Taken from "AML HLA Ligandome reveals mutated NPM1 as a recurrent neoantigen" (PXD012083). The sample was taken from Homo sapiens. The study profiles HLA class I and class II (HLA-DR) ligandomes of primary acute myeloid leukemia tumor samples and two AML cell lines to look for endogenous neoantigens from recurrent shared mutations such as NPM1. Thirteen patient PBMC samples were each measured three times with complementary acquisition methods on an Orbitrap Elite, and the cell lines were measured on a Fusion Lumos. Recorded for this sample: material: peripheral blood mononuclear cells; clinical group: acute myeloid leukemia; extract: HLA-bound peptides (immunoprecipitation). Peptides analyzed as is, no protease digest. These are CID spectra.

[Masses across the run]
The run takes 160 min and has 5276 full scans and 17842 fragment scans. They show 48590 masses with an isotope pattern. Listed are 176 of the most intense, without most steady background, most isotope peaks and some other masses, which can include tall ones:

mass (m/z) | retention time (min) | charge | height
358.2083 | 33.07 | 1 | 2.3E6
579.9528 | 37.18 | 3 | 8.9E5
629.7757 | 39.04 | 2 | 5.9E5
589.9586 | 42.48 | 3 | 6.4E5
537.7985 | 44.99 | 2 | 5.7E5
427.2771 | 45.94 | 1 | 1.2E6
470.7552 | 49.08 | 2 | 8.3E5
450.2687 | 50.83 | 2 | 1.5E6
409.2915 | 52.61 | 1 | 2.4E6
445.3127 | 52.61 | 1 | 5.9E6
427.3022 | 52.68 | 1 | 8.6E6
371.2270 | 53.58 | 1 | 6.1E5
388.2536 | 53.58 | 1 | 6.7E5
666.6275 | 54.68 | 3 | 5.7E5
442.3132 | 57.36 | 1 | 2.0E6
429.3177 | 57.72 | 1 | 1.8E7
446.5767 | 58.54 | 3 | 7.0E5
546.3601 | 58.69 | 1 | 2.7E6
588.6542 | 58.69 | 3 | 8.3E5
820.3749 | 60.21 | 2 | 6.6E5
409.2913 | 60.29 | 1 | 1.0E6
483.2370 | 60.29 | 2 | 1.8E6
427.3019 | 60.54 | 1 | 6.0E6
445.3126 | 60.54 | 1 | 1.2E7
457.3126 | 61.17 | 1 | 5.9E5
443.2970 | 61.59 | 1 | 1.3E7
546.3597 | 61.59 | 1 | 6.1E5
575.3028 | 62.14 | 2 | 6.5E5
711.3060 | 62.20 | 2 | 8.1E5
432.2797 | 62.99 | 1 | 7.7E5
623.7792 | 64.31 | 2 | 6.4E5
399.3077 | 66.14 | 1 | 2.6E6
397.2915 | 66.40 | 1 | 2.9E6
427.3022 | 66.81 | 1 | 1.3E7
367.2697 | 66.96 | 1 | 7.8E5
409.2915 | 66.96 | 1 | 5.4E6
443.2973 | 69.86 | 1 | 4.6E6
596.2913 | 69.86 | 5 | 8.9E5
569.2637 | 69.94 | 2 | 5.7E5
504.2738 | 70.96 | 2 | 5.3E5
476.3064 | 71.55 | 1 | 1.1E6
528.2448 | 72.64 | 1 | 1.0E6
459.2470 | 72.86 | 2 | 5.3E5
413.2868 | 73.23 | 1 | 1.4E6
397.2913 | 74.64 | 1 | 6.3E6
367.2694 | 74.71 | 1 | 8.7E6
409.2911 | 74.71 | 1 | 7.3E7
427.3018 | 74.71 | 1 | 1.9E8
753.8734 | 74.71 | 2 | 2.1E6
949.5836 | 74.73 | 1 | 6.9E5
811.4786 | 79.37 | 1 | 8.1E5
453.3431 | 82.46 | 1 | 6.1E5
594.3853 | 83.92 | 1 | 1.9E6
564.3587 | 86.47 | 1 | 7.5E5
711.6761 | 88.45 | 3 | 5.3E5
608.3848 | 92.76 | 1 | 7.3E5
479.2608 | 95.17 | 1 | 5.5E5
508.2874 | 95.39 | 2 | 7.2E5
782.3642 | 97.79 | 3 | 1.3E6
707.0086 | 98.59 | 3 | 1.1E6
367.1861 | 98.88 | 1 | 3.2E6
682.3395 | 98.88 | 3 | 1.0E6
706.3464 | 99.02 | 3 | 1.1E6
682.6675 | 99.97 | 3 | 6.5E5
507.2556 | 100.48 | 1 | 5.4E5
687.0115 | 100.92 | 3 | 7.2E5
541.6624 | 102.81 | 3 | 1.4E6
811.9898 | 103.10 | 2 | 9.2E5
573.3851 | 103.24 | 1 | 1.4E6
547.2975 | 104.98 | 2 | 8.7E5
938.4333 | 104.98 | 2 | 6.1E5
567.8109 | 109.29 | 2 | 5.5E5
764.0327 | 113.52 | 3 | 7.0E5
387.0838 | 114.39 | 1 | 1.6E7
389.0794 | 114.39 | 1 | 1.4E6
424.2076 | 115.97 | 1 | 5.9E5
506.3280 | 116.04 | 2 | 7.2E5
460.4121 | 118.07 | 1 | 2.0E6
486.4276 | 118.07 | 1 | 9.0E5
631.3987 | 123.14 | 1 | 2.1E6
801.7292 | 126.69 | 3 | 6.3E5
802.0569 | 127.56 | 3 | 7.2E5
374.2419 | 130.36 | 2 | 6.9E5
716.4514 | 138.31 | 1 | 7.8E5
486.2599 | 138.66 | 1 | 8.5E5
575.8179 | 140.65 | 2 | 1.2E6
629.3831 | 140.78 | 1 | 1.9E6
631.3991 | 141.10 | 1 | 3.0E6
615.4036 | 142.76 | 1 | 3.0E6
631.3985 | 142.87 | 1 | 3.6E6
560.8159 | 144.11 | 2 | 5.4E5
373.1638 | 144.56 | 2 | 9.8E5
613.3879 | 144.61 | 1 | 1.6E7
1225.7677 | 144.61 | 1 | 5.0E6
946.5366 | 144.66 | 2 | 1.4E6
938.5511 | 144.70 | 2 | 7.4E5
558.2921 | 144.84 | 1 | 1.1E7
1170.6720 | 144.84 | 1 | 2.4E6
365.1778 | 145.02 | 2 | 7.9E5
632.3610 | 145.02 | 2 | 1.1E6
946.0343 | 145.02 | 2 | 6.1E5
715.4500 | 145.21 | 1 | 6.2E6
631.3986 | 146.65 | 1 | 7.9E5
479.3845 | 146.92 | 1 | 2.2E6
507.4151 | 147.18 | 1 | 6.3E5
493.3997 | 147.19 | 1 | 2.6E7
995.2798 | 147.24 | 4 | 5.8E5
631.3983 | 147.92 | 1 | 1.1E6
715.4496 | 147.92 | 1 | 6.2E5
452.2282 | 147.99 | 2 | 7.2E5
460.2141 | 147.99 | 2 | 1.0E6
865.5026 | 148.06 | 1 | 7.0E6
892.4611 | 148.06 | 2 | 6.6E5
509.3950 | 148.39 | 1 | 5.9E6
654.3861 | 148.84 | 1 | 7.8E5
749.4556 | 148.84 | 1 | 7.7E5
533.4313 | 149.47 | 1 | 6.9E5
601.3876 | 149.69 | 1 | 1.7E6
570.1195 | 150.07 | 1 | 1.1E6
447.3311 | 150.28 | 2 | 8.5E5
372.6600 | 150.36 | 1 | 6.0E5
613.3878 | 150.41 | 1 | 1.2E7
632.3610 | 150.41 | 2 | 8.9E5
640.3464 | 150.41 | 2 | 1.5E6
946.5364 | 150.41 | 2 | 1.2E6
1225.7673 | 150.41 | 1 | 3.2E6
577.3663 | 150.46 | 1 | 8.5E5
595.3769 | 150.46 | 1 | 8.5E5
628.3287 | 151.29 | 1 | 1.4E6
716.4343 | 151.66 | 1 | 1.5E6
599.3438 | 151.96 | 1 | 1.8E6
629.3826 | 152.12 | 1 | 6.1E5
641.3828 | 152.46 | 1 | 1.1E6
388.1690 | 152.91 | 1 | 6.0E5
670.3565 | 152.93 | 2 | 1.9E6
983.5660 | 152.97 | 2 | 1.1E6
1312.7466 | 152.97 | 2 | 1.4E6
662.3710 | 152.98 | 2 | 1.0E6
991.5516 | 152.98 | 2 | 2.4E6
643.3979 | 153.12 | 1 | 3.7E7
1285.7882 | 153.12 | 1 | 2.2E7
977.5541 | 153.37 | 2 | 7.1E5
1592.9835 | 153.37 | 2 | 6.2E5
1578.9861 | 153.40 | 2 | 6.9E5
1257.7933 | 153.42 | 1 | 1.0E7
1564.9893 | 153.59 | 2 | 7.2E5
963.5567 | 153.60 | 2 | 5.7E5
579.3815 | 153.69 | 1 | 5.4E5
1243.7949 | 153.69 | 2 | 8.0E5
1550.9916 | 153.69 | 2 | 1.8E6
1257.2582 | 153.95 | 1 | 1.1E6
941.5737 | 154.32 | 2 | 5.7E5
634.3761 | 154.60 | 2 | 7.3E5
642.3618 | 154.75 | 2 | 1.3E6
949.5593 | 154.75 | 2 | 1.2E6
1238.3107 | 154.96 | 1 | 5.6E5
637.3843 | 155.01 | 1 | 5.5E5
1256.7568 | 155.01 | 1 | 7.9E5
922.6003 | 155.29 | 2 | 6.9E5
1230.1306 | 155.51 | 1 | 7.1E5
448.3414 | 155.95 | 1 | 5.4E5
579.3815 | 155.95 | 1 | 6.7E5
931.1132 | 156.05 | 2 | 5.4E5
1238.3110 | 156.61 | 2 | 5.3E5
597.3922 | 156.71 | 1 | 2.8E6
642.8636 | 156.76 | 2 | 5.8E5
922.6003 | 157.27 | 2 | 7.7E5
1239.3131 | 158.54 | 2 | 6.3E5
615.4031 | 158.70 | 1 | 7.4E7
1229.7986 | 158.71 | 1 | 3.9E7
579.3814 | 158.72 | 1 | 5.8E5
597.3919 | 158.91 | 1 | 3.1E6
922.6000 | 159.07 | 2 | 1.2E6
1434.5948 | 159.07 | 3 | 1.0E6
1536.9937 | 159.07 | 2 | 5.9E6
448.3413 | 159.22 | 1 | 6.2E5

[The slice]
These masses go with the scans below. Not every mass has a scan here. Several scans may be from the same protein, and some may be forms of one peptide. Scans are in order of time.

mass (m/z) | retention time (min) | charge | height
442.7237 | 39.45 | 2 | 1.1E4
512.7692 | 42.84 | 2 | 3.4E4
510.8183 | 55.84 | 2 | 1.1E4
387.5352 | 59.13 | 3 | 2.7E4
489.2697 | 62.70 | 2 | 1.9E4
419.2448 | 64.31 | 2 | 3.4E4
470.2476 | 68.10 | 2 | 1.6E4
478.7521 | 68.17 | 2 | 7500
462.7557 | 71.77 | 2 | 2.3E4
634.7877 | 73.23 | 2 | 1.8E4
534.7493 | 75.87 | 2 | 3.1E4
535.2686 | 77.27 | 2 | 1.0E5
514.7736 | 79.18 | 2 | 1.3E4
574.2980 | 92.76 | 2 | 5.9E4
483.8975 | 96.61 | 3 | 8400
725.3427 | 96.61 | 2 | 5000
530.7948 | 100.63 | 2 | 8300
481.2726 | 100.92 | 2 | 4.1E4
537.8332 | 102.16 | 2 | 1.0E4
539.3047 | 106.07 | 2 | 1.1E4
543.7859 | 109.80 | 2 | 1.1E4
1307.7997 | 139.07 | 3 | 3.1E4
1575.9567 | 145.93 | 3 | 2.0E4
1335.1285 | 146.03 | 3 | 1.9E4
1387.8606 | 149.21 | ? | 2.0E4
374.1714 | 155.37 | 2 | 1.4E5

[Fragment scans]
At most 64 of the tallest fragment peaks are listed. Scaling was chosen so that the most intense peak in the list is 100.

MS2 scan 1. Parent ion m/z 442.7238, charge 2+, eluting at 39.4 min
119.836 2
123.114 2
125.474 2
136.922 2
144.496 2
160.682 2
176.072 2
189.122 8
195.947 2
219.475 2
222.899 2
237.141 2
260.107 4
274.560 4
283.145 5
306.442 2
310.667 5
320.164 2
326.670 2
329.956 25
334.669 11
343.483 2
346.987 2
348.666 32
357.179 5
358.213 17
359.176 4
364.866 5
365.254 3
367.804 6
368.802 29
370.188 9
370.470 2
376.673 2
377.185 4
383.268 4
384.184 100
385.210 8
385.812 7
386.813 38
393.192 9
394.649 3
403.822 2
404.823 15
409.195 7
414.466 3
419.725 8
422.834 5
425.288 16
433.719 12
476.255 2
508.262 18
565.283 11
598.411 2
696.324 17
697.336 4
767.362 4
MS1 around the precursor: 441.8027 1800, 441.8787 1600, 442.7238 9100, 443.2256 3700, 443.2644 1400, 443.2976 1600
Peptide call: DRHVGMAV
ID confidence: very high, 99%
Not ruled out: n/a
Source protein: Proteasome subunit alpha type-3 (PSMA3, P25788)
Ions assigned: y2 189.122, internal GMA 260.107, b5++ 283.145, y3 320.164, b6++ 348.666, y4-H2O 359.176, y4 377.185, b7++ 384.184, y7++ 385.210, b3 409.195, precursor-H2O++ 433.719, y5 476.255, b4 508.262, b5 565.283, b6 696.324, b7 767.362

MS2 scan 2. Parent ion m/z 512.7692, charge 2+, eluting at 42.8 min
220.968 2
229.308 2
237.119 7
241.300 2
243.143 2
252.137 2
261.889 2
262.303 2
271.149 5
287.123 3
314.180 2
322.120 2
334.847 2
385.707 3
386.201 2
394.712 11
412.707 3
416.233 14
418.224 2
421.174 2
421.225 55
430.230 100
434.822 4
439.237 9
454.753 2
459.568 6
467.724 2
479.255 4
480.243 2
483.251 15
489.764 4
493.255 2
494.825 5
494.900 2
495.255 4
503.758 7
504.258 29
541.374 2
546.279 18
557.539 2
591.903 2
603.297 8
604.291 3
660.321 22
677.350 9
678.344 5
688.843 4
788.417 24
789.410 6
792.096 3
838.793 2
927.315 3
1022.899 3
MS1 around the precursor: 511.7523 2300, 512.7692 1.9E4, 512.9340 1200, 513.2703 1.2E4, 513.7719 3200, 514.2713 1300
Peptide call: NRFQGGKAF
ID confidence: very high, 99%
Not ruled out: n/a
Source protein: Allograft inflammatory factor 1-like (AIF1L, Q9BQI0)
Ions assigned: y2 237.119, internal GGK 243.143, b2 271.149, internal GGKA 314.180, b7-H2O++ 385.707, b7-NH3++ 386.201, b7++ 394.712, b3 418.224, b8-H2O++ 421.225, b8++ 430.230, y5 479.255, precursor-H2O++ 503.758, precursor-NH3++ 504.258, b4 546.279, b5 603.297, b6 660.321, b7 788.417

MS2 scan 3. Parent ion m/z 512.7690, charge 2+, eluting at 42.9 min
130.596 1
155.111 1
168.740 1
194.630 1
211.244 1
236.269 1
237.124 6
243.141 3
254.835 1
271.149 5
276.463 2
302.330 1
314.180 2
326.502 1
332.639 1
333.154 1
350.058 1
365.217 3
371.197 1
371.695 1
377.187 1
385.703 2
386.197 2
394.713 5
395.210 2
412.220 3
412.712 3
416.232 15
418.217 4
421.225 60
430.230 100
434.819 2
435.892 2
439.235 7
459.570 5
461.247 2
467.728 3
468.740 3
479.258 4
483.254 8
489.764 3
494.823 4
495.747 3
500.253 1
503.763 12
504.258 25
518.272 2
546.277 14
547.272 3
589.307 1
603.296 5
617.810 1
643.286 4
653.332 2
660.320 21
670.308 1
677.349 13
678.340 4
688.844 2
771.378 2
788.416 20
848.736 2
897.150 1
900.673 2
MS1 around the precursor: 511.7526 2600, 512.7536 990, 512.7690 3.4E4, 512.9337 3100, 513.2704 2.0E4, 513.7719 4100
The same precursor as scan 2 and at about the same time. Recurring here: that scan's b4, b5, b6, b7, b7++, b8++, y2 and y5.
Peptide call: NRFQGGKAF
ID confidence: very high, 99%
Not ruled out: n/a
Source protein: Allograft inflammatory factor 1-like (AIF1L, Q9BQI0)
Ions assigned: y2 237.124, b2 271.149, internal GGKA 314.180, internal FQG 333.154, y3 365.217, b7-H2O++ 385.703, b7-NH3++ 386.197, b7++ 394.713, b3 418.217, b8-H2O++ 421.225, b8++ 430.230, y5 479.258, precursor-H2O++ 503.763, precursor-NH3++ 504.258, b4 546.277, b5 603.296, b6-NH3 643.286, b6 660.320, b7-NH3 771.378, b7 788.416

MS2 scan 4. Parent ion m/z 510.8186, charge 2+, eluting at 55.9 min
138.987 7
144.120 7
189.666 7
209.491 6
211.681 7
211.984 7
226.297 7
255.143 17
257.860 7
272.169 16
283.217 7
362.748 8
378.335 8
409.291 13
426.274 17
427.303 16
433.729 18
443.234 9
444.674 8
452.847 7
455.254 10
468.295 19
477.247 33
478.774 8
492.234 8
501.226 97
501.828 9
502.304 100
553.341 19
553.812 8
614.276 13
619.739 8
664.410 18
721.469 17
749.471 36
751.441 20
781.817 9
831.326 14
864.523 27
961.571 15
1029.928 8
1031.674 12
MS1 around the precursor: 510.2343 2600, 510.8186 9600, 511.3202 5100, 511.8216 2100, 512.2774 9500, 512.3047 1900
Peptide call: RLSPVPVPR
ID confidence: very high, 99%
Not ruled out: n/a
Source protein: RNA-binding protein Raly (RALY, Q9UKM9)
Ions assigned: y2-NH3 255.143, y2 272.169, precursor-NH3++ 502.304, b5 553.341, y6 664.410, y7 751.441, y8 864.523

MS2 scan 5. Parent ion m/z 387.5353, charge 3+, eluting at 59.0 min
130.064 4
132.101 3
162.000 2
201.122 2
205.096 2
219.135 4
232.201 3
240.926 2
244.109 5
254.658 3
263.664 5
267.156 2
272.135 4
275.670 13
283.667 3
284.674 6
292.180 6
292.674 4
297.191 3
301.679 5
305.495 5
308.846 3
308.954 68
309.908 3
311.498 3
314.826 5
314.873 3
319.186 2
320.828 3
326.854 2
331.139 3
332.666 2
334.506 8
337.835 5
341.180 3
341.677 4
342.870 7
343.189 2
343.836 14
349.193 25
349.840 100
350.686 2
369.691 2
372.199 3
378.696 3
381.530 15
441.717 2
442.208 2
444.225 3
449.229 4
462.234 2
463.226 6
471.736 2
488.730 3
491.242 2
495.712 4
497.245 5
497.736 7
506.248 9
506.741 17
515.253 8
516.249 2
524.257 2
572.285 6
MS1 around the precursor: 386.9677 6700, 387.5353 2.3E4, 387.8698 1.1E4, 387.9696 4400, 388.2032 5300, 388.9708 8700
Peptide call: DRRRDGWSL
ID confidence: very high, 99%
Not ruled out: n/a
Source protein: RNA-binding protein 15 (RBM15, Q96T37)
Ions assigned: y1 132.101, y2-H2O 201.122, y2 219.135, b2 272.135, b4-H2O++ 283.667, b4++ 292.674, internal GWS 331.139, b5-H2O++ 341.180, b5-NH3++ 341.677, y8+++ 349.193, b6-H2O++ 369.691, b6++ 378.696, precursor-H2O+++ 381.530, y4-H2O 444.225, y4 462.234, b7-NH3++ 463.226, b7++ 471.736, b8-H2O++ 506.248, b8-NH3++ 506.741, b8++ 515.253

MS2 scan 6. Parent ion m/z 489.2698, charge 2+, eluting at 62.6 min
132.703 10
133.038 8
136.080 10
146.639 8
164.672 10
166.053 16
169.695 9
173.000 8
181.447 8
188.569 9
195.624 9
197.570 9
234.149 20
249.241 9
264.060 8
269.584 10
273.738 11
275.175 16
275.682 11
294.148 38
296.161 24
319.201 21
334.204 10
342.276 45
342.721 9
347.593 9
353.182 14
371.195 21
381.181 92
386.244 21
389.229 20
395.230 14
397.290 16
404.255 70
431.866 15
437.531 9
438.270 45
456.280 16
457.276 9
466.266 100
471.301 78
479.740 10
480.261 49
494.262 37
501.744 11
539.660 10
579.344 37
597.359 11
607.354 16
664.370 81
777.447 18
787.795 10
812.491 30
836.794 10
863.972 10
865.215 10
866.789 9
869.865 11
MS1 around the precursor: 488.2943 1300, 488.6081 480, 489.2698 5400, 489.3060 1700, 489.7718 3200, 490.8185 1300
Peptide call: EAIGIISKM[+15.9949]
ID confidence: very high, 99%
Not ruled out: n/a
Source protein: Condensin complex subunit 1 (NCAPD2, Q15021)
Ions assigned: y1 166.053, y2 294.148, b3-H2O 296.161, b4-H2O 353.182, b4 371.195, y3 381.181, y7++ 389.229, b5-H2O 466.266, precursor-H2O++ 480.261, y4 494.262, b6-H2O 579.344, b6 597.359, y5 607.354, y6 664.370, y7 777.447, b8 812.491

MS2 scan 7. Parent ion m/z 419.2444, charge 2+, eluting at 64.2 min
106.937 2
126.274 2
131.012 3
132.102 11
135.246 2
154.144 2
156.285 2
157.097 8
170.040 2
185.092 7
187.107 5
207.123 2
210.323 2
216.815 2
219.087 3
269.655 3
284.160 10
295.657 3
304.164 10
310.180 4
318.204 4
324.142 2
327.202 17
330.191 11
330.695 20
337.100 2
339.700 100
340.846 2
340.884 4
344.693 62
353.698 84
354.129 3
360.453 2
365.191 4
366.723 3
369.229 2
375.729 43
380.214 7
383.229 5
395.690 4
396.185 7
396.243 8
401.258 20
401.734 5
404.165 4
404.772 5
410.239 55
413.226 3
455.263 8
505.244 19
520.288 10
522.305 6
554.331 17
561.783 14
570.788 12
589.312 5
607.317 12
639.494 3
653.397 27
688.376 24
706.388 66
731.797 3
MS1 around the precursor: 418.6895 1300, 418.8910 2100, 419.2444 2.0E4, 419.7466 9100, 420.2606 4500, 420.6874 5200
Peptide call: SPVVHSVL
ID confidence: very high, 99%
Not ruled out: n/a
Source protein: Adhesion G-protein coupled receptor G5 (ADGRG5, Q8IZF4)
Ions assigned: y1 132.102, a2 157.097, b2 185.092, internal SV 187.107, b3 284.160, b6++ 304.164, y3 318.204, y6++ 327.202, b7-H2O++ 344.693, b7++ 353.698, y7-H2O++ 366.723, y7++ 375.729, b4 383.229, precursor-H2O++ 410.239, y4 455.263, b5 520.288, y5 554.331, b6-H2O 589.312, b6 607.317, y6 653.397, b7-H2O 688.376, b7 706.388

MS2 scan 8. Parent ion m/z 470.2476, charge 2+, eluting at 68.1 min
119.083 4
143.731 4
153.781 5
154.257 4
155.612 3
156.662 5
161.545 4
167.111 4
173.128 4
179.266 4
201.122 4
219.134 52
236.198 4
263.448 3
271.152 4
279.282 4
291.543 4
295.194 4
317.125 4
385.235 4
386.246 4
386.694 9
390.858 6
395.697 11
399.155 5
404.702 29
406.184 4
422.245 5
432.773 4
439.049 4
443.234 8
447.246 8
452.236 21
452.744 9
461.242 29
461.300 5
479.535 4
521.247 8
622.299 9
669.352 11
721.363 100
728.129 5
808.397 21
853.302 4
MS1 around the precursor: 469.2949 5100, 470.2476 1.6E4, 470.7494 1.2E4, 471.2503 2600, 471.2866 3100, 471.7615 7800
Peptide call: NRYSTVSL
ID confidence: very high, 98%
Not ruled out: n/a
Source protein: Hyccin 2 (HYCC2, Q8IXS8)
Ions assigned: y2-H2O 201.122, y2 219.134, b2 271.152, b7-H2O++ 395.697, b7++ 404.702, precursor-H2O++ 461.242, b4 521.247, b5 622.299, y6 669.352, b6 721.363, b7 808.397

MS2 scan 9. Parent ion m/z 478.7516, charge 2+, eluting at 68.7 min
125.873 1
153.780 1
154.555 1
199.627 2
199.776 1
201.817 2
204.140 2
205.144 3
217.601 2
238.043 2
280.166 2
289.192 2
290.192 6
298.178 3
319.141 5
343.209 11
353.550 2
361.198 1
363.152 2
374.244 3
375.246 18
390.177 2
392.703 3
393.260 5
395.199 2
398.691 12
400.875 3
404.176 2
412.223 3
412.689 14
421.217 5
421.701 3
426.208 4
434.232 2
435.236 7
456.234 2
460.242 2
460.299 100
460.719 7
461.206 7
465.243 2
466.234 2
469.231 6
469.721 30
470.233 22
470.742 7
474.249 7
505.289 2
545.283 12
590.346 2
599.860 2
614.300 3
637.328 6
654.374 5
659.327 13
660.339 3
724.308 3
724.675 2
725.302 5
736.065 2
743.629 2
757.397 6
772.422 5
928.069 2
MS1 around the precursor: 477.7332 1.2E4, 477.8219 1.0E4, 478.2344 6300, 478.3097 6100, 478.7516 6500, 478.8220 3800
Peptide call: SPLNAMPRA
ID confidence: very high, 99%
Not ruled out: n/a
Source protein: Histone-lysine N-methyltransferase SETD5 (SETD5, Q9C0A6)
Ions assigned: b3-H2O 280.166, b3 298.178, y3 343.209, b4-NH3 395.199, b4 412.223, b8++ 434.232, y8++ 435.236, b5-H2O 465.243, b5-NH3 466.234, precursor-NH3++ 470.233, y4 474.249, y5 545.283, b6 614.300, y6 659.327, y7 772.422

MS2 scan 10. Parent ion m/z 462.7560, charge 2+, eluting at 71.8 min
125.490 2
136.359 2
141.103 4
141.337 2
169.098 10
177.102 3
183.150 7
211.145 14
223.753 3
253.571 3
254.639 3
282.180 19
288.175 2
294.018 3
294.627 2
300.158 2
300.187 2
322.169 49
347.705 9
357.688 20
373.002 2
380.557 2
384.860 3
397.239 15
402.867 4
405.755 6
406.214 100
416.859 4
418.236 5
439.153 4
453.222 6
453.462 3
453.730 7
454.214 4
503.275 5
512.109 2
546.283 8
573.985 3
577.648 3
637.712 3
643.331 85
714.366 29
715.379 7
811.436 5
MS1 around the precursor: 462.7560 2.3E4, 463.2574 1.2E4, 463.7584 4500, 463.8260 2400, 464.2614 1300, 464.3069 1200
Peptide call: IPAPGGRWA
ID confidence: very high, 99%
Not ruled out: n/a
Source protein: Putative phospholipase B-like 2 (PLBD2, Q8NHP8)
Ions assigned: internal PA-CO 141.103, internal PA 169.098, a2 183.150, b2 211.145, b3 282.180, y6++ 322.169, y7++ 357.688, y8++ 406.214, b8++ 418.236, y5 546.283, y6 643.331, y7 714.366, y8 811.436

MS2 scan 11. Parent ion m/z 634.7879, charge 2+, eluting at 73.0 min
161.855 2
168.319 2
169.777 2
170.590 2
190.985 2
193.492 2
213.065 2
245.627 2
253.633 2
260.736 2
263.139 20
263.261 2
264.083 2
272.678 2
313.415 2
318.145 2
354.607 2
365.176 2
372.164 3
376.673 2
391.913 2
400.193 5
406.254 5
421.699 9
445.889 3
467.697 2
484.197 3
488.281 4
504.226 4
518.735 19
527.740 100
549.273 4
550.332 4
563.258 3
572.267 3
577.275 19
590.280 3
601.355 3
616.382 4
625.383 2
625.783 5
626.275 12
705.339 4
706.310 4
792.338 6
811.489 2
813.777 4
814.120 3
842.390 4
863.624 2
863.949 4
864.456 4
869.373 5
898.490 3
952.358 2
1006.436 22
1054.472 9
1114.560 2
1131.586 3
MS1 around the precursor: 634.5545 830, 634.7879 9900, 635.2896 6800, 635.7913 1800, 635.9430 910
Peptide call: DVPDHAAYHPF
ID confidence: very high, 99%
Not ruled out: n/a
Source protein: Inter-alpha-trypsin inhibitor heavy chain H4 (ITIH4, Q14624)
Ions assigned: y2 263.139, b6++ 318.145, internal AYH 372.164, y3 400.193, y7++ 421.699, y9-H2O++ 518.735, y9++ 527.740, y4 563.258, y10++ 577.275, precursor-H2O++ 625.783, precursor-NH3++ 626.275, y6 705.339, b7 706.310, y7 842.390, b8 869.373, b9 1006.436, y9 1054.472

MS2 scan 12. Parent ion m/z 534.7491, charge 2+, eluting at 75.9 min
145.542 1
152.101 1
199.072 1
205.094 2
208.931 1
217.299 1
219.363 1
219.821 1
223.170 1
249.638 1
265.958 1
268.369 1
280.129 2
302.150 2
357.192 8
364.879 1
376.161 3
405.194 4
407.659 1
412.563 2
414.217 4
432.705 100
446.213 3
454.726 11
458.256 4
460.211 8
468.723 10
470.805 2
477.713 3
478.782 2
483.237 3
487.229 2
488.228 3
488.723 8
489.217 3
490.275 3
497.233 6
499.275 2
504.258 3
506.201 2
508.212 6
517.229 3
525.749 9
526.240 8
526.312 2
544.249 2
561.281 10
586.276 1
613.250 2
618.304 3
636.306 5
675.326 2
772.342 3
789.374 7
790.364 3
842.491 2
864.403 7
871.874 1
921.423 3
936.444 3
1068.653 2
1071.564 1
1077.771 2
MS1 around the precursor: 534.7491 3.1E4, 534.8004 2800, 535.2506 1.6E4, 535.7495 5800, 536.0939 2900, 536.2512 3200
Peptide call: FGPMKGGNFGG
ID confidence: very high, 99%
Not ruled out: n/a
Source protein: Heterogeneous nuclear ribonucleoprotein A1 (HNRNPA1, P09651) (or a close relative)
Ions assigned: b2 205.094, y3 280.129, b3 302.150, internal PMK 357.192, y4-H2O 376.161, internal GPMK 414.217, y9++ 432.705, b9-NH3++ 460.211, b9++ 468.723, b10-H2O++ 488.228, b10-NH3++ 488.723, b10++ 497.233, y6 508.212, precursor-H2O++ 525.749, precursor-NH3++ 526.240, b5 561.281, b6 618.304, y7 636.306, b7 675.326, b8-NH3 772.342, b8 789.374, y9 864.403, y10 921.423, b9 936.444

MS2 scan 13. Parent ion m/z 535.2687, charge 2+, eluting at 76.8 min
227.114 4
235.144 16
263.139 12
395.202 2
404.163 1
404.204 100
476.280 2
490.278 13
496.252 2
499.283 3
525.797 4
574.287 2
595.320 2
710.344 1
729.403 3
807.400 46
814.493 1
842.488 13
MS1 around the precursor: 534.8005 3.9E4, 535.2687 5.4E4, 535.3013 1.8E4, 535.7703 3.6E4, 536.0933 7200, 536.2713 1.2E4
Peptide call: YVPDVTGRY
ID confidence: very high, 99%
Not ruled out: n/a
Source protein: Filamin-A (FLNA, P21333)
Ions assigned: a2 235.144, b2 263.139, y3 395.202, y7++ 404.204, y4 496.252, b5 574.287, y5 595.320, y6 710.344, y7 807.400

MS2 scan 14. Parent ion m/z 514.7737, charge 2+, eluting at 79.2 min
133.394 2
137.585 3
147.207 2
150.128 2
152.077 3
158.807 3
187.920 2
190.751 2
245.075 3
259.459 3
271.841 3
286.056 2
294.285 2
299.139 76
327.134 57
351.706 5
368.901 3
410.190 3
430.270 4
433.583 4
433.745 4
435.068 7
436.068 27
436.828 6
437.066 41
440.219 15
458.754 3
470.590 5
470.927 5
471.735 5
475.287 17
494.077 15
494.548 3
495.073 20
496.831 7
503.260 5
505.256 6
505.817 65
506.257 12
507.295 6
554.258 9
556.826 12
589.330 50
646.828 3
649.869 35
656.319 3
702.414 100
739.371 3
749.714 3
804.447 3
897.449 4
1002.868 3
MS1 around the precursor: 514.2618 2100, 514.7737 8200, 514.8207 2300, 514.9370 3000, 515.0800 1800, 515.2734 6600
Peptide call: YYINGKTGL
ID confidence: very high, 99%
Not ruled out: n/a
Source protein: Ubiquitin carboxyl-terminal hydrolase 34 (USP34, Q70CQ2)
Ions assigned: a2 299.139, b2 327.134, y7++ 351.706, b3 440.219, y5 475.287, precursor-NH3++ 506.257, b4 554.258, y6 589.330, y7 702.414, b6 739.371, b8 897.449

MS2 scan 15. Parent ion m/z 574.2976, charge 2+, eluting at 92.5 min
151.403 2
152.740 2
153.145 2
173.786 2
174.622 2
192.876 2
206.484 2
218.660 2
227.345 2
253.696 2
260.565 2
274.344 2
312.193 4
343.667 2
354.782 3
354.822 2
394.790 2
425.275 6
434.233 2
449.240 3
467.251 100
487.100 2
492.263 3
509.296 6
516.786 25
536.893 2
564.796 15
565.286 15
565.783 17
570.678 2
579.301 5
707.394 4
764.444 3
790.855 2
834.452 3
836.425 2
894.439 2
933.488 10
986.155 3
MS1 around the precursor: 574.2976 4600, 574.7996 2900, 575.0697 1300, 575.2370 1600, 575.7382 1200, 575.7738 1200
Peptide call: DVPEKWARF
ID confidence: very high, 99%
Not ruled out: n/a
Source protein: Rho-associated protein kinase 1 (ROCK1, Q13464)
Ions assigned: y7++ 467.251, y8++ 516.786, precursor-H2O++ 565.286, precursor-NH3++ 565.783, y4 579.301, y5 707.394, y6 836.425, y7 933.488

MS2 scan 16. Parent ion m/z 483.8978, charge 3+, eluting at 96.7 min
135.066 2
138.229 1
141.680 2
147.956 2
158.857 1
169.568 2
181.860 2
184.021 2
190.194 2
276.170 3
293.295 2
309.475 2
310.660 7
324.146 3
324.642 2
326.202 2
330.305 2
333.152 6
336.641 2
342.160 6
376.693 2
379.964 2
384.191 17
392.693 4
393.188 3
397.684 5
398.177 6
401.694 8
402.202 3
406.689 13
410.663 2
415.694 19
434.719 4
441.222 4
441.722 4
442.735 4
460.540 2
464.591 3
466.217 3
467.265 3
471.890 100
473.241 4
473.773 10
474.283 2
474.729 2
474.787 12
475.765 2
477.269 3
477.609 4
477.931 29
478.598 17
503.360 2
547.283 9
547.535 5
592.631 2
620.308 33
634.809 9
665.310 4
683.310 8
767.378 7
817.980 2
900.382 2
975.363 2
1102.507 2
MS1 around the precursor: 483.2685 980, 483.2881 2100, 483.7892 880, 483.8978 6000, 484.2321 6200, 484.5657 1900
Peptide call: NVHSGSTFFKYY
ID confidence: high, 90%
Not ruled out: n/a
Source protein: Inter-alpha-trypsin inhibitor heavy chain H4 (ITIH4, Q14624)
Ions assigned: y4++ 310.660, b7-H2O++ 333.152, b7++ 342.160, y5++ 384.191, b8-H2O++ 406.689, b8++ 415.694, y6++ 434.719, y3 473.241, y4 620.308, b11++ 634.809, b7 683.310, y5 767.378

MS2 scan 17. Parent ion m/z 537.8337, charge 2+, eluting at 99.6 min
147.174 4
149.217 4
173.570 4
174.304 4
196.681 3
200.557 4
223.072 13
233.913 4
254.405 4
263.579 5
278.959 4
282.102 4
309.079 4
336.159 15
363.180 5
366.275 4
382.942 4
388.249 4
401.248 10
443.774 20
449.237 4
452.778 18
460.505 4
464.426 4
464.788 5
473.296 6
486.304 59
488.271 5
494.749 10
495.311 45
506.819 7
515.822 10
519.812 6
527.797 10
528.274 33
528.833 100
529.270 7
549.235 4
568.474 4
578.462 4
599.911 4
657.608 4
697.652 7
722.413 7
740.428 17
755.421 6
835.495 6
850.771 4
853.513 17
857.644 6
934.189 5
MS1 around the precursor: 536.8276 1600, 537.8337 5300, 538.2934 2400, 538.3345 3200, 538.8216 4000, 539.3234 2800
Peptide call: unassigned

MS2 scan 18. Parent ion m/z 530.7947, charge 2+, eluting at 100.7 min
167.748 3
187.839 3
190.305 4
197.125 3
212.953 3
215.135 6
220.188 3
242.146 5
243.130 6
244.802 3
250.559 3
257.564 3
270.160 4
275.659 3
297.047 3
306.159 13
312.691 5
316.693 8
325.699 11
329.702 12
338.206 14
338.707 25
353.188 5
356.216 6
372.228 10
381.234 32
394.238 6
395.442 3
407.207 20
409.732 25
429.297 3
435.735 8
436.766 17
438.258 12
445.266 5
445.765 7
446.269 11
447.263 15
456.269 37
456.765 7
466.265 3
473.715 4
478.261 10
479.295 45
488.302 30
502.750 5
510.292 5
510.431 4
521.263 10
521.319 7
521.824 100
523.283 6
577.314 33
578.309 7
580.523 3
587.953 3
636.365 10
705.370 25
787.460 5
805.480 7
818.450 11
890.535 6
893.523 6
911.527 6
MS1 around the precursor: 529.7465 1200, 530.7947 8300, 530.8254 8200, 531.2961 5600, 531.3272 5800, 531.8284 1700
Peptide call: EIIQGLTRM
ID confidence: very high, 99%
Not ruled out: n/a
Source protein: Collagen alpha-1(VI) chain (COL6A1, P12109)
Ions assigned: b2 243.130, y2 306.159, b3-H2O 338.206, y6++ 353.188, b3 356.216, y3 407.207, y7++ 409.732, b8-H2O++ 447.263, b8++ 456.269, y8++ 466.265, b5-H2O 523.283, y5 577.314, b6-H2O 636.365, y6 705.370, y7 818.450, b8-H2O 893.523, b8 911.527

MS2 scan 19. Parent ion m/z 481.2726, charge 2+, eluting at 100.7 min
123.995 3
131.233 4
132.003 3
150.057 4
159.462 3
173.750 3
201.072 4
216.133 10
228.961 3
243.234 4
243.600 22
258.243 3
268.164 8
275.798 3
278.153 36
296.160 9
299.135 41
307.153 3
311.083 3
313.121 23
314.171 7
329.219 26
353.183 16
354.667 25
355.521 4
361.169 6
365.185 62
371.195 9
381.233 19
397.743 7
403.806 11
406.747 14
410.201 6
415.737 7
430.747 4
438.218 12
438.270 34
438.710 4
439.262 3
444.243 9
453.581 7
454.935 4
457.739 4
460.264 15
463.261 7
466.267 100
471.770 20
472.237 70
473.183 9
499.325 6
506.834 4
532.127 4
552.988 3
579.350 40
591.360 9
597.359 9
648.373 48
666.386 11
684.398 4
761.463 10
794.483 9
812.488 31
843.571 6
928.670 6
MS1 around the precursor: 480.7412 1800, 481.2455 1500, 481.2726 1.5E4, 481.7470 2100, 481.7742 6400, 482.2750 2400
Relative to scan 6, the neutral mass is about 15.99 Da lighter. Shared peaks include that scan's b4, b6 and b8. Moved by the same mass: scan 6's y1 to 150.057, y2 to 278.153, y3 to 365.185, y5 to 591.360, y6 to 648.373.
Peptide call: EAIGIISKM
ID confidence: very high, 99%
Not ruled out: n/a
Source protein: Condensin complex subunit 1 (NCAPD2, Q15021)
Ions assigned: y1 150.057, internal SK 216.133, y2 278.153, b3-H2O 296.160, b3 314.171, internal ISK 329.219, b4-H2O 353.183, y3 365.185, b4 371.195, y7++ 381.233, b8-H2O++ 397.743, b8++ 406.747, y4-H2O 460.264, b5-H2O 466.267, b6-H2O 579.350, y5 591.360, b6 597.359, y6 648.373, b7-H2O 666.386, b7 684.398, y7 761.463, b8-H2O 794.483, b8 812.488

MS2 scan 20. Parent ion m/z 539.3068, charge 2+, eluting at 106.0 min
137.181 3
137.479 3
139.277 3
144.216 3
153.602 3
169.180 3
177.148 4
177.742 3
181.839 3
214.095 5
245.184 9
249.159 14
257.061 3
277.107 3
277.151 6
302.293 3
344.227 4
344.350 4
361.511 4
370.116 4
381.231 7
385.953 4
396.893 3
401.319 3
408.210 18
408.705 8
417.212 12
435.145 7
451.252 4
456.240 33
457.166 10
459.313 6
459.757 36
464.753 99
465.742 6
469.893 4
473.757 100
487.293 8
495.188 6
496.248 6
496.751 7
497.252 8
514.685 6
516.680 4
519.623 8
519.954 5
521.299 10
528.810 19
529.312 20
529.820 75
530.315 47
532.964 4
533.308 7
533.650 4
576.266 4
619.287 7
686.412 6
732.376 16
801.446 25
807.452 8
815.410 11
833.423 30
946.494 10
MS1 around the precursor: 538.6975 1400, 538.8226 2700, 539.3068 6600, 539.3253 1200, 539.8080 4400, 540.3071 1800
Peptide call: NRYGQLTIL
ID confidence: high, 90%
Not ruled out: n/a
Source protein: Tectonic-1 (TCTN1, Q2MV58)
Ions assigned: y2 245.184, b7-H2O++ 408.210, b7-NH3++ 408.705, b7++ 417.212, y4 459.313, b8-H2O++ 464.753, b8++ 473.757, b5 619.287, b6 732.376, y7 807.452, b7-H2O 815.410, b7 833.423, b8 946.494

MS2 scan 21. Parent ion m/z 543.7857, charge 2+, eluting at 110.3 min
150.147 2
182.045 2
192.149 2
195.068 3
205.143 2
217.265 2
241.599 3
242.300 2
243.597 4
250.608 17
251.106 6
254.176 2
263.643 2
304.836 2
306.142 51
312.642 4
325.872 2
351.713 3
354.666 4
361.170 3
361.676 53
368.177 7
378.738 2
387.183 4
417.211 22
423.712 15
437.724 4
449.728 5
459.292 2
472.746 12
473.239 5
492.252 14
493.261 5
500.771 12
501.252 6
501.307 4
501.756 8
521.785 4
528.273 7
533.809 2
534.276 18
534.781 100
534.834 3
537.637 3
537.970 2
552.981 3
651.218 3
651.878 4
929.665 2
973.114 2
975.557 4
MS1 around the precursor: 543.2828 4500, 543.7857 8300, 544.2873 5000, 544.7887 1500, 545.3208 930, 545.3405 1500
Peptide call: not identified

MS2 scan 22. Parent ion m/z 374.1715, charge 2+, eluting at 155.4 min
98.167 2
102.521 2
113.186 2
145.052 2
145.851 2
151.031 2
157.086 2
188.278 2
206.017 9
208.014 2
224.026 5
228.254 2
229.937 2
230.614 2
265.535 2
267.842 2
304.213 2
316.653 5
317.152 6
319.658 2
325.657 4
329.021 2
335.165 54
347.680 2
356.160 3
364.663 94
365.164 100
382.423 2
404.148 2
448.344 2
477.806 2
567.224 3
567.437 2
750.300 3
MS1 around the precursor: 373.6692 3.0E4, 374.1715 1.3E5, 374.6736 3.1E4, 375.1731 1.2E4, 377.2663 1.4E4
Peptide call: unidentified

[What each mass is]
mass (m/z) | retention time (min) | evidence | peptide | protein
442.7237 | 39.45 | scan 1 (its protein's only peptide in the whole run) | DRHVGMAV | PSMA3 (rests on one peptide)
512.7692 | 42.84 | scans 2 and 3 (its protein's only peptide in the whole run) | NRFQGGKAF | AIF1L (rests on one peptide)
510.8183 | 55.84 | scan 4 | RLSPVPVPR | RALY
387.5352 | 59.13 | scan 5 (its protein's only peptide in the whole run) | DRRRDGWSL | RBM15 (rests on one peptide)
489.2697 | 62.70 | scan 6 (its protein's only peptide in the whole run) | EAIGIISKM[+15.9949] | NCAPD2 (rests on one peptide)
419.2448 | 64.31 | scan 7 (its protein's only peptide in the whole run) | SPVVHSVL | ADGRG5 (rests on one peptide)
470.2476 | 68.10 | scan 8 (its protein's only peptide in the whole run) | NRYSTVSL | HYCC2 (rests on one peptide)
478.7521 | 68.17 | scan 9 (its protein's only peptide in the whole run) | SPLNAMPRA | SETD5 (rests on one peptide)
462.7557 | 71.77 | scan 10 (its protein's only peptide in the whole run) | IPAPGGRWA | PLBD2 (rests on one peptide)
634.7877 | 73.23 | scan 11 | DVPDHAAYHPF | ITIH4
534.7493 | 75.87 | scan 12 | FGPMKGGNFGG | HNRNPA1 (or a close relative)
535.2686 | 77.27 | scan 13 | YVPDVTGRY | FLNA
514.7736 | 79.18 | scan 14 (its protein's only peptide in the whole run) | YYINGKTGL | USP34 (rests on one peptide)
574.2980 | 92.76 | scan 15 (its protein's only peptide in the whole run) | DVPEKWARF | ROCK1 (rests on one peptide)
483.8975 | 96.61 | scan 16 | NVHSGSTFFKYY | ITIH4
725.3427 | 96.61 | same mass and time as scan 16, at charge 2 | NVHSGSTFFKYY | ITIH4
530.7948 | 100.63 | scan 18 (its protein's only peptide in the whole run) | EIIQGLTRM | COL6A1 (rests on one peptide)
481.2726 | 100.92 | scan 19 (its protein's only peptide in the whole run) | EAIGIISKM | NCAPD2 (rests on one peptide)
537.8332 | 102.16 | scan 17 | unknown | -
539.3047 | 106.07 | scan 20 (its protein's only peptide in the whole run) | NRYGQLTIL | TCTN1 (rests on one peptide)
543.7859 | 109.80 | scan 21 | unknown | -
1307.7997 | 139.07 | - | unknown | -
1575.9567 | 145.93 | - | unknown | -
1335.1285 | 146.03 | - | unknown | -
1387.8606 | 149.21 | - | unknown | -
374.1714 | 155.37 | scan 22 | unknown | -

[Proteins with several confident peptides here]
- Scans 11 and 16: 2 peptides of Inter-alpha-trypsin inhibitor heavy chain H4 (ITIH4, Q14624). These scans cover residues 617-628 and 677-687 of its 930 residues.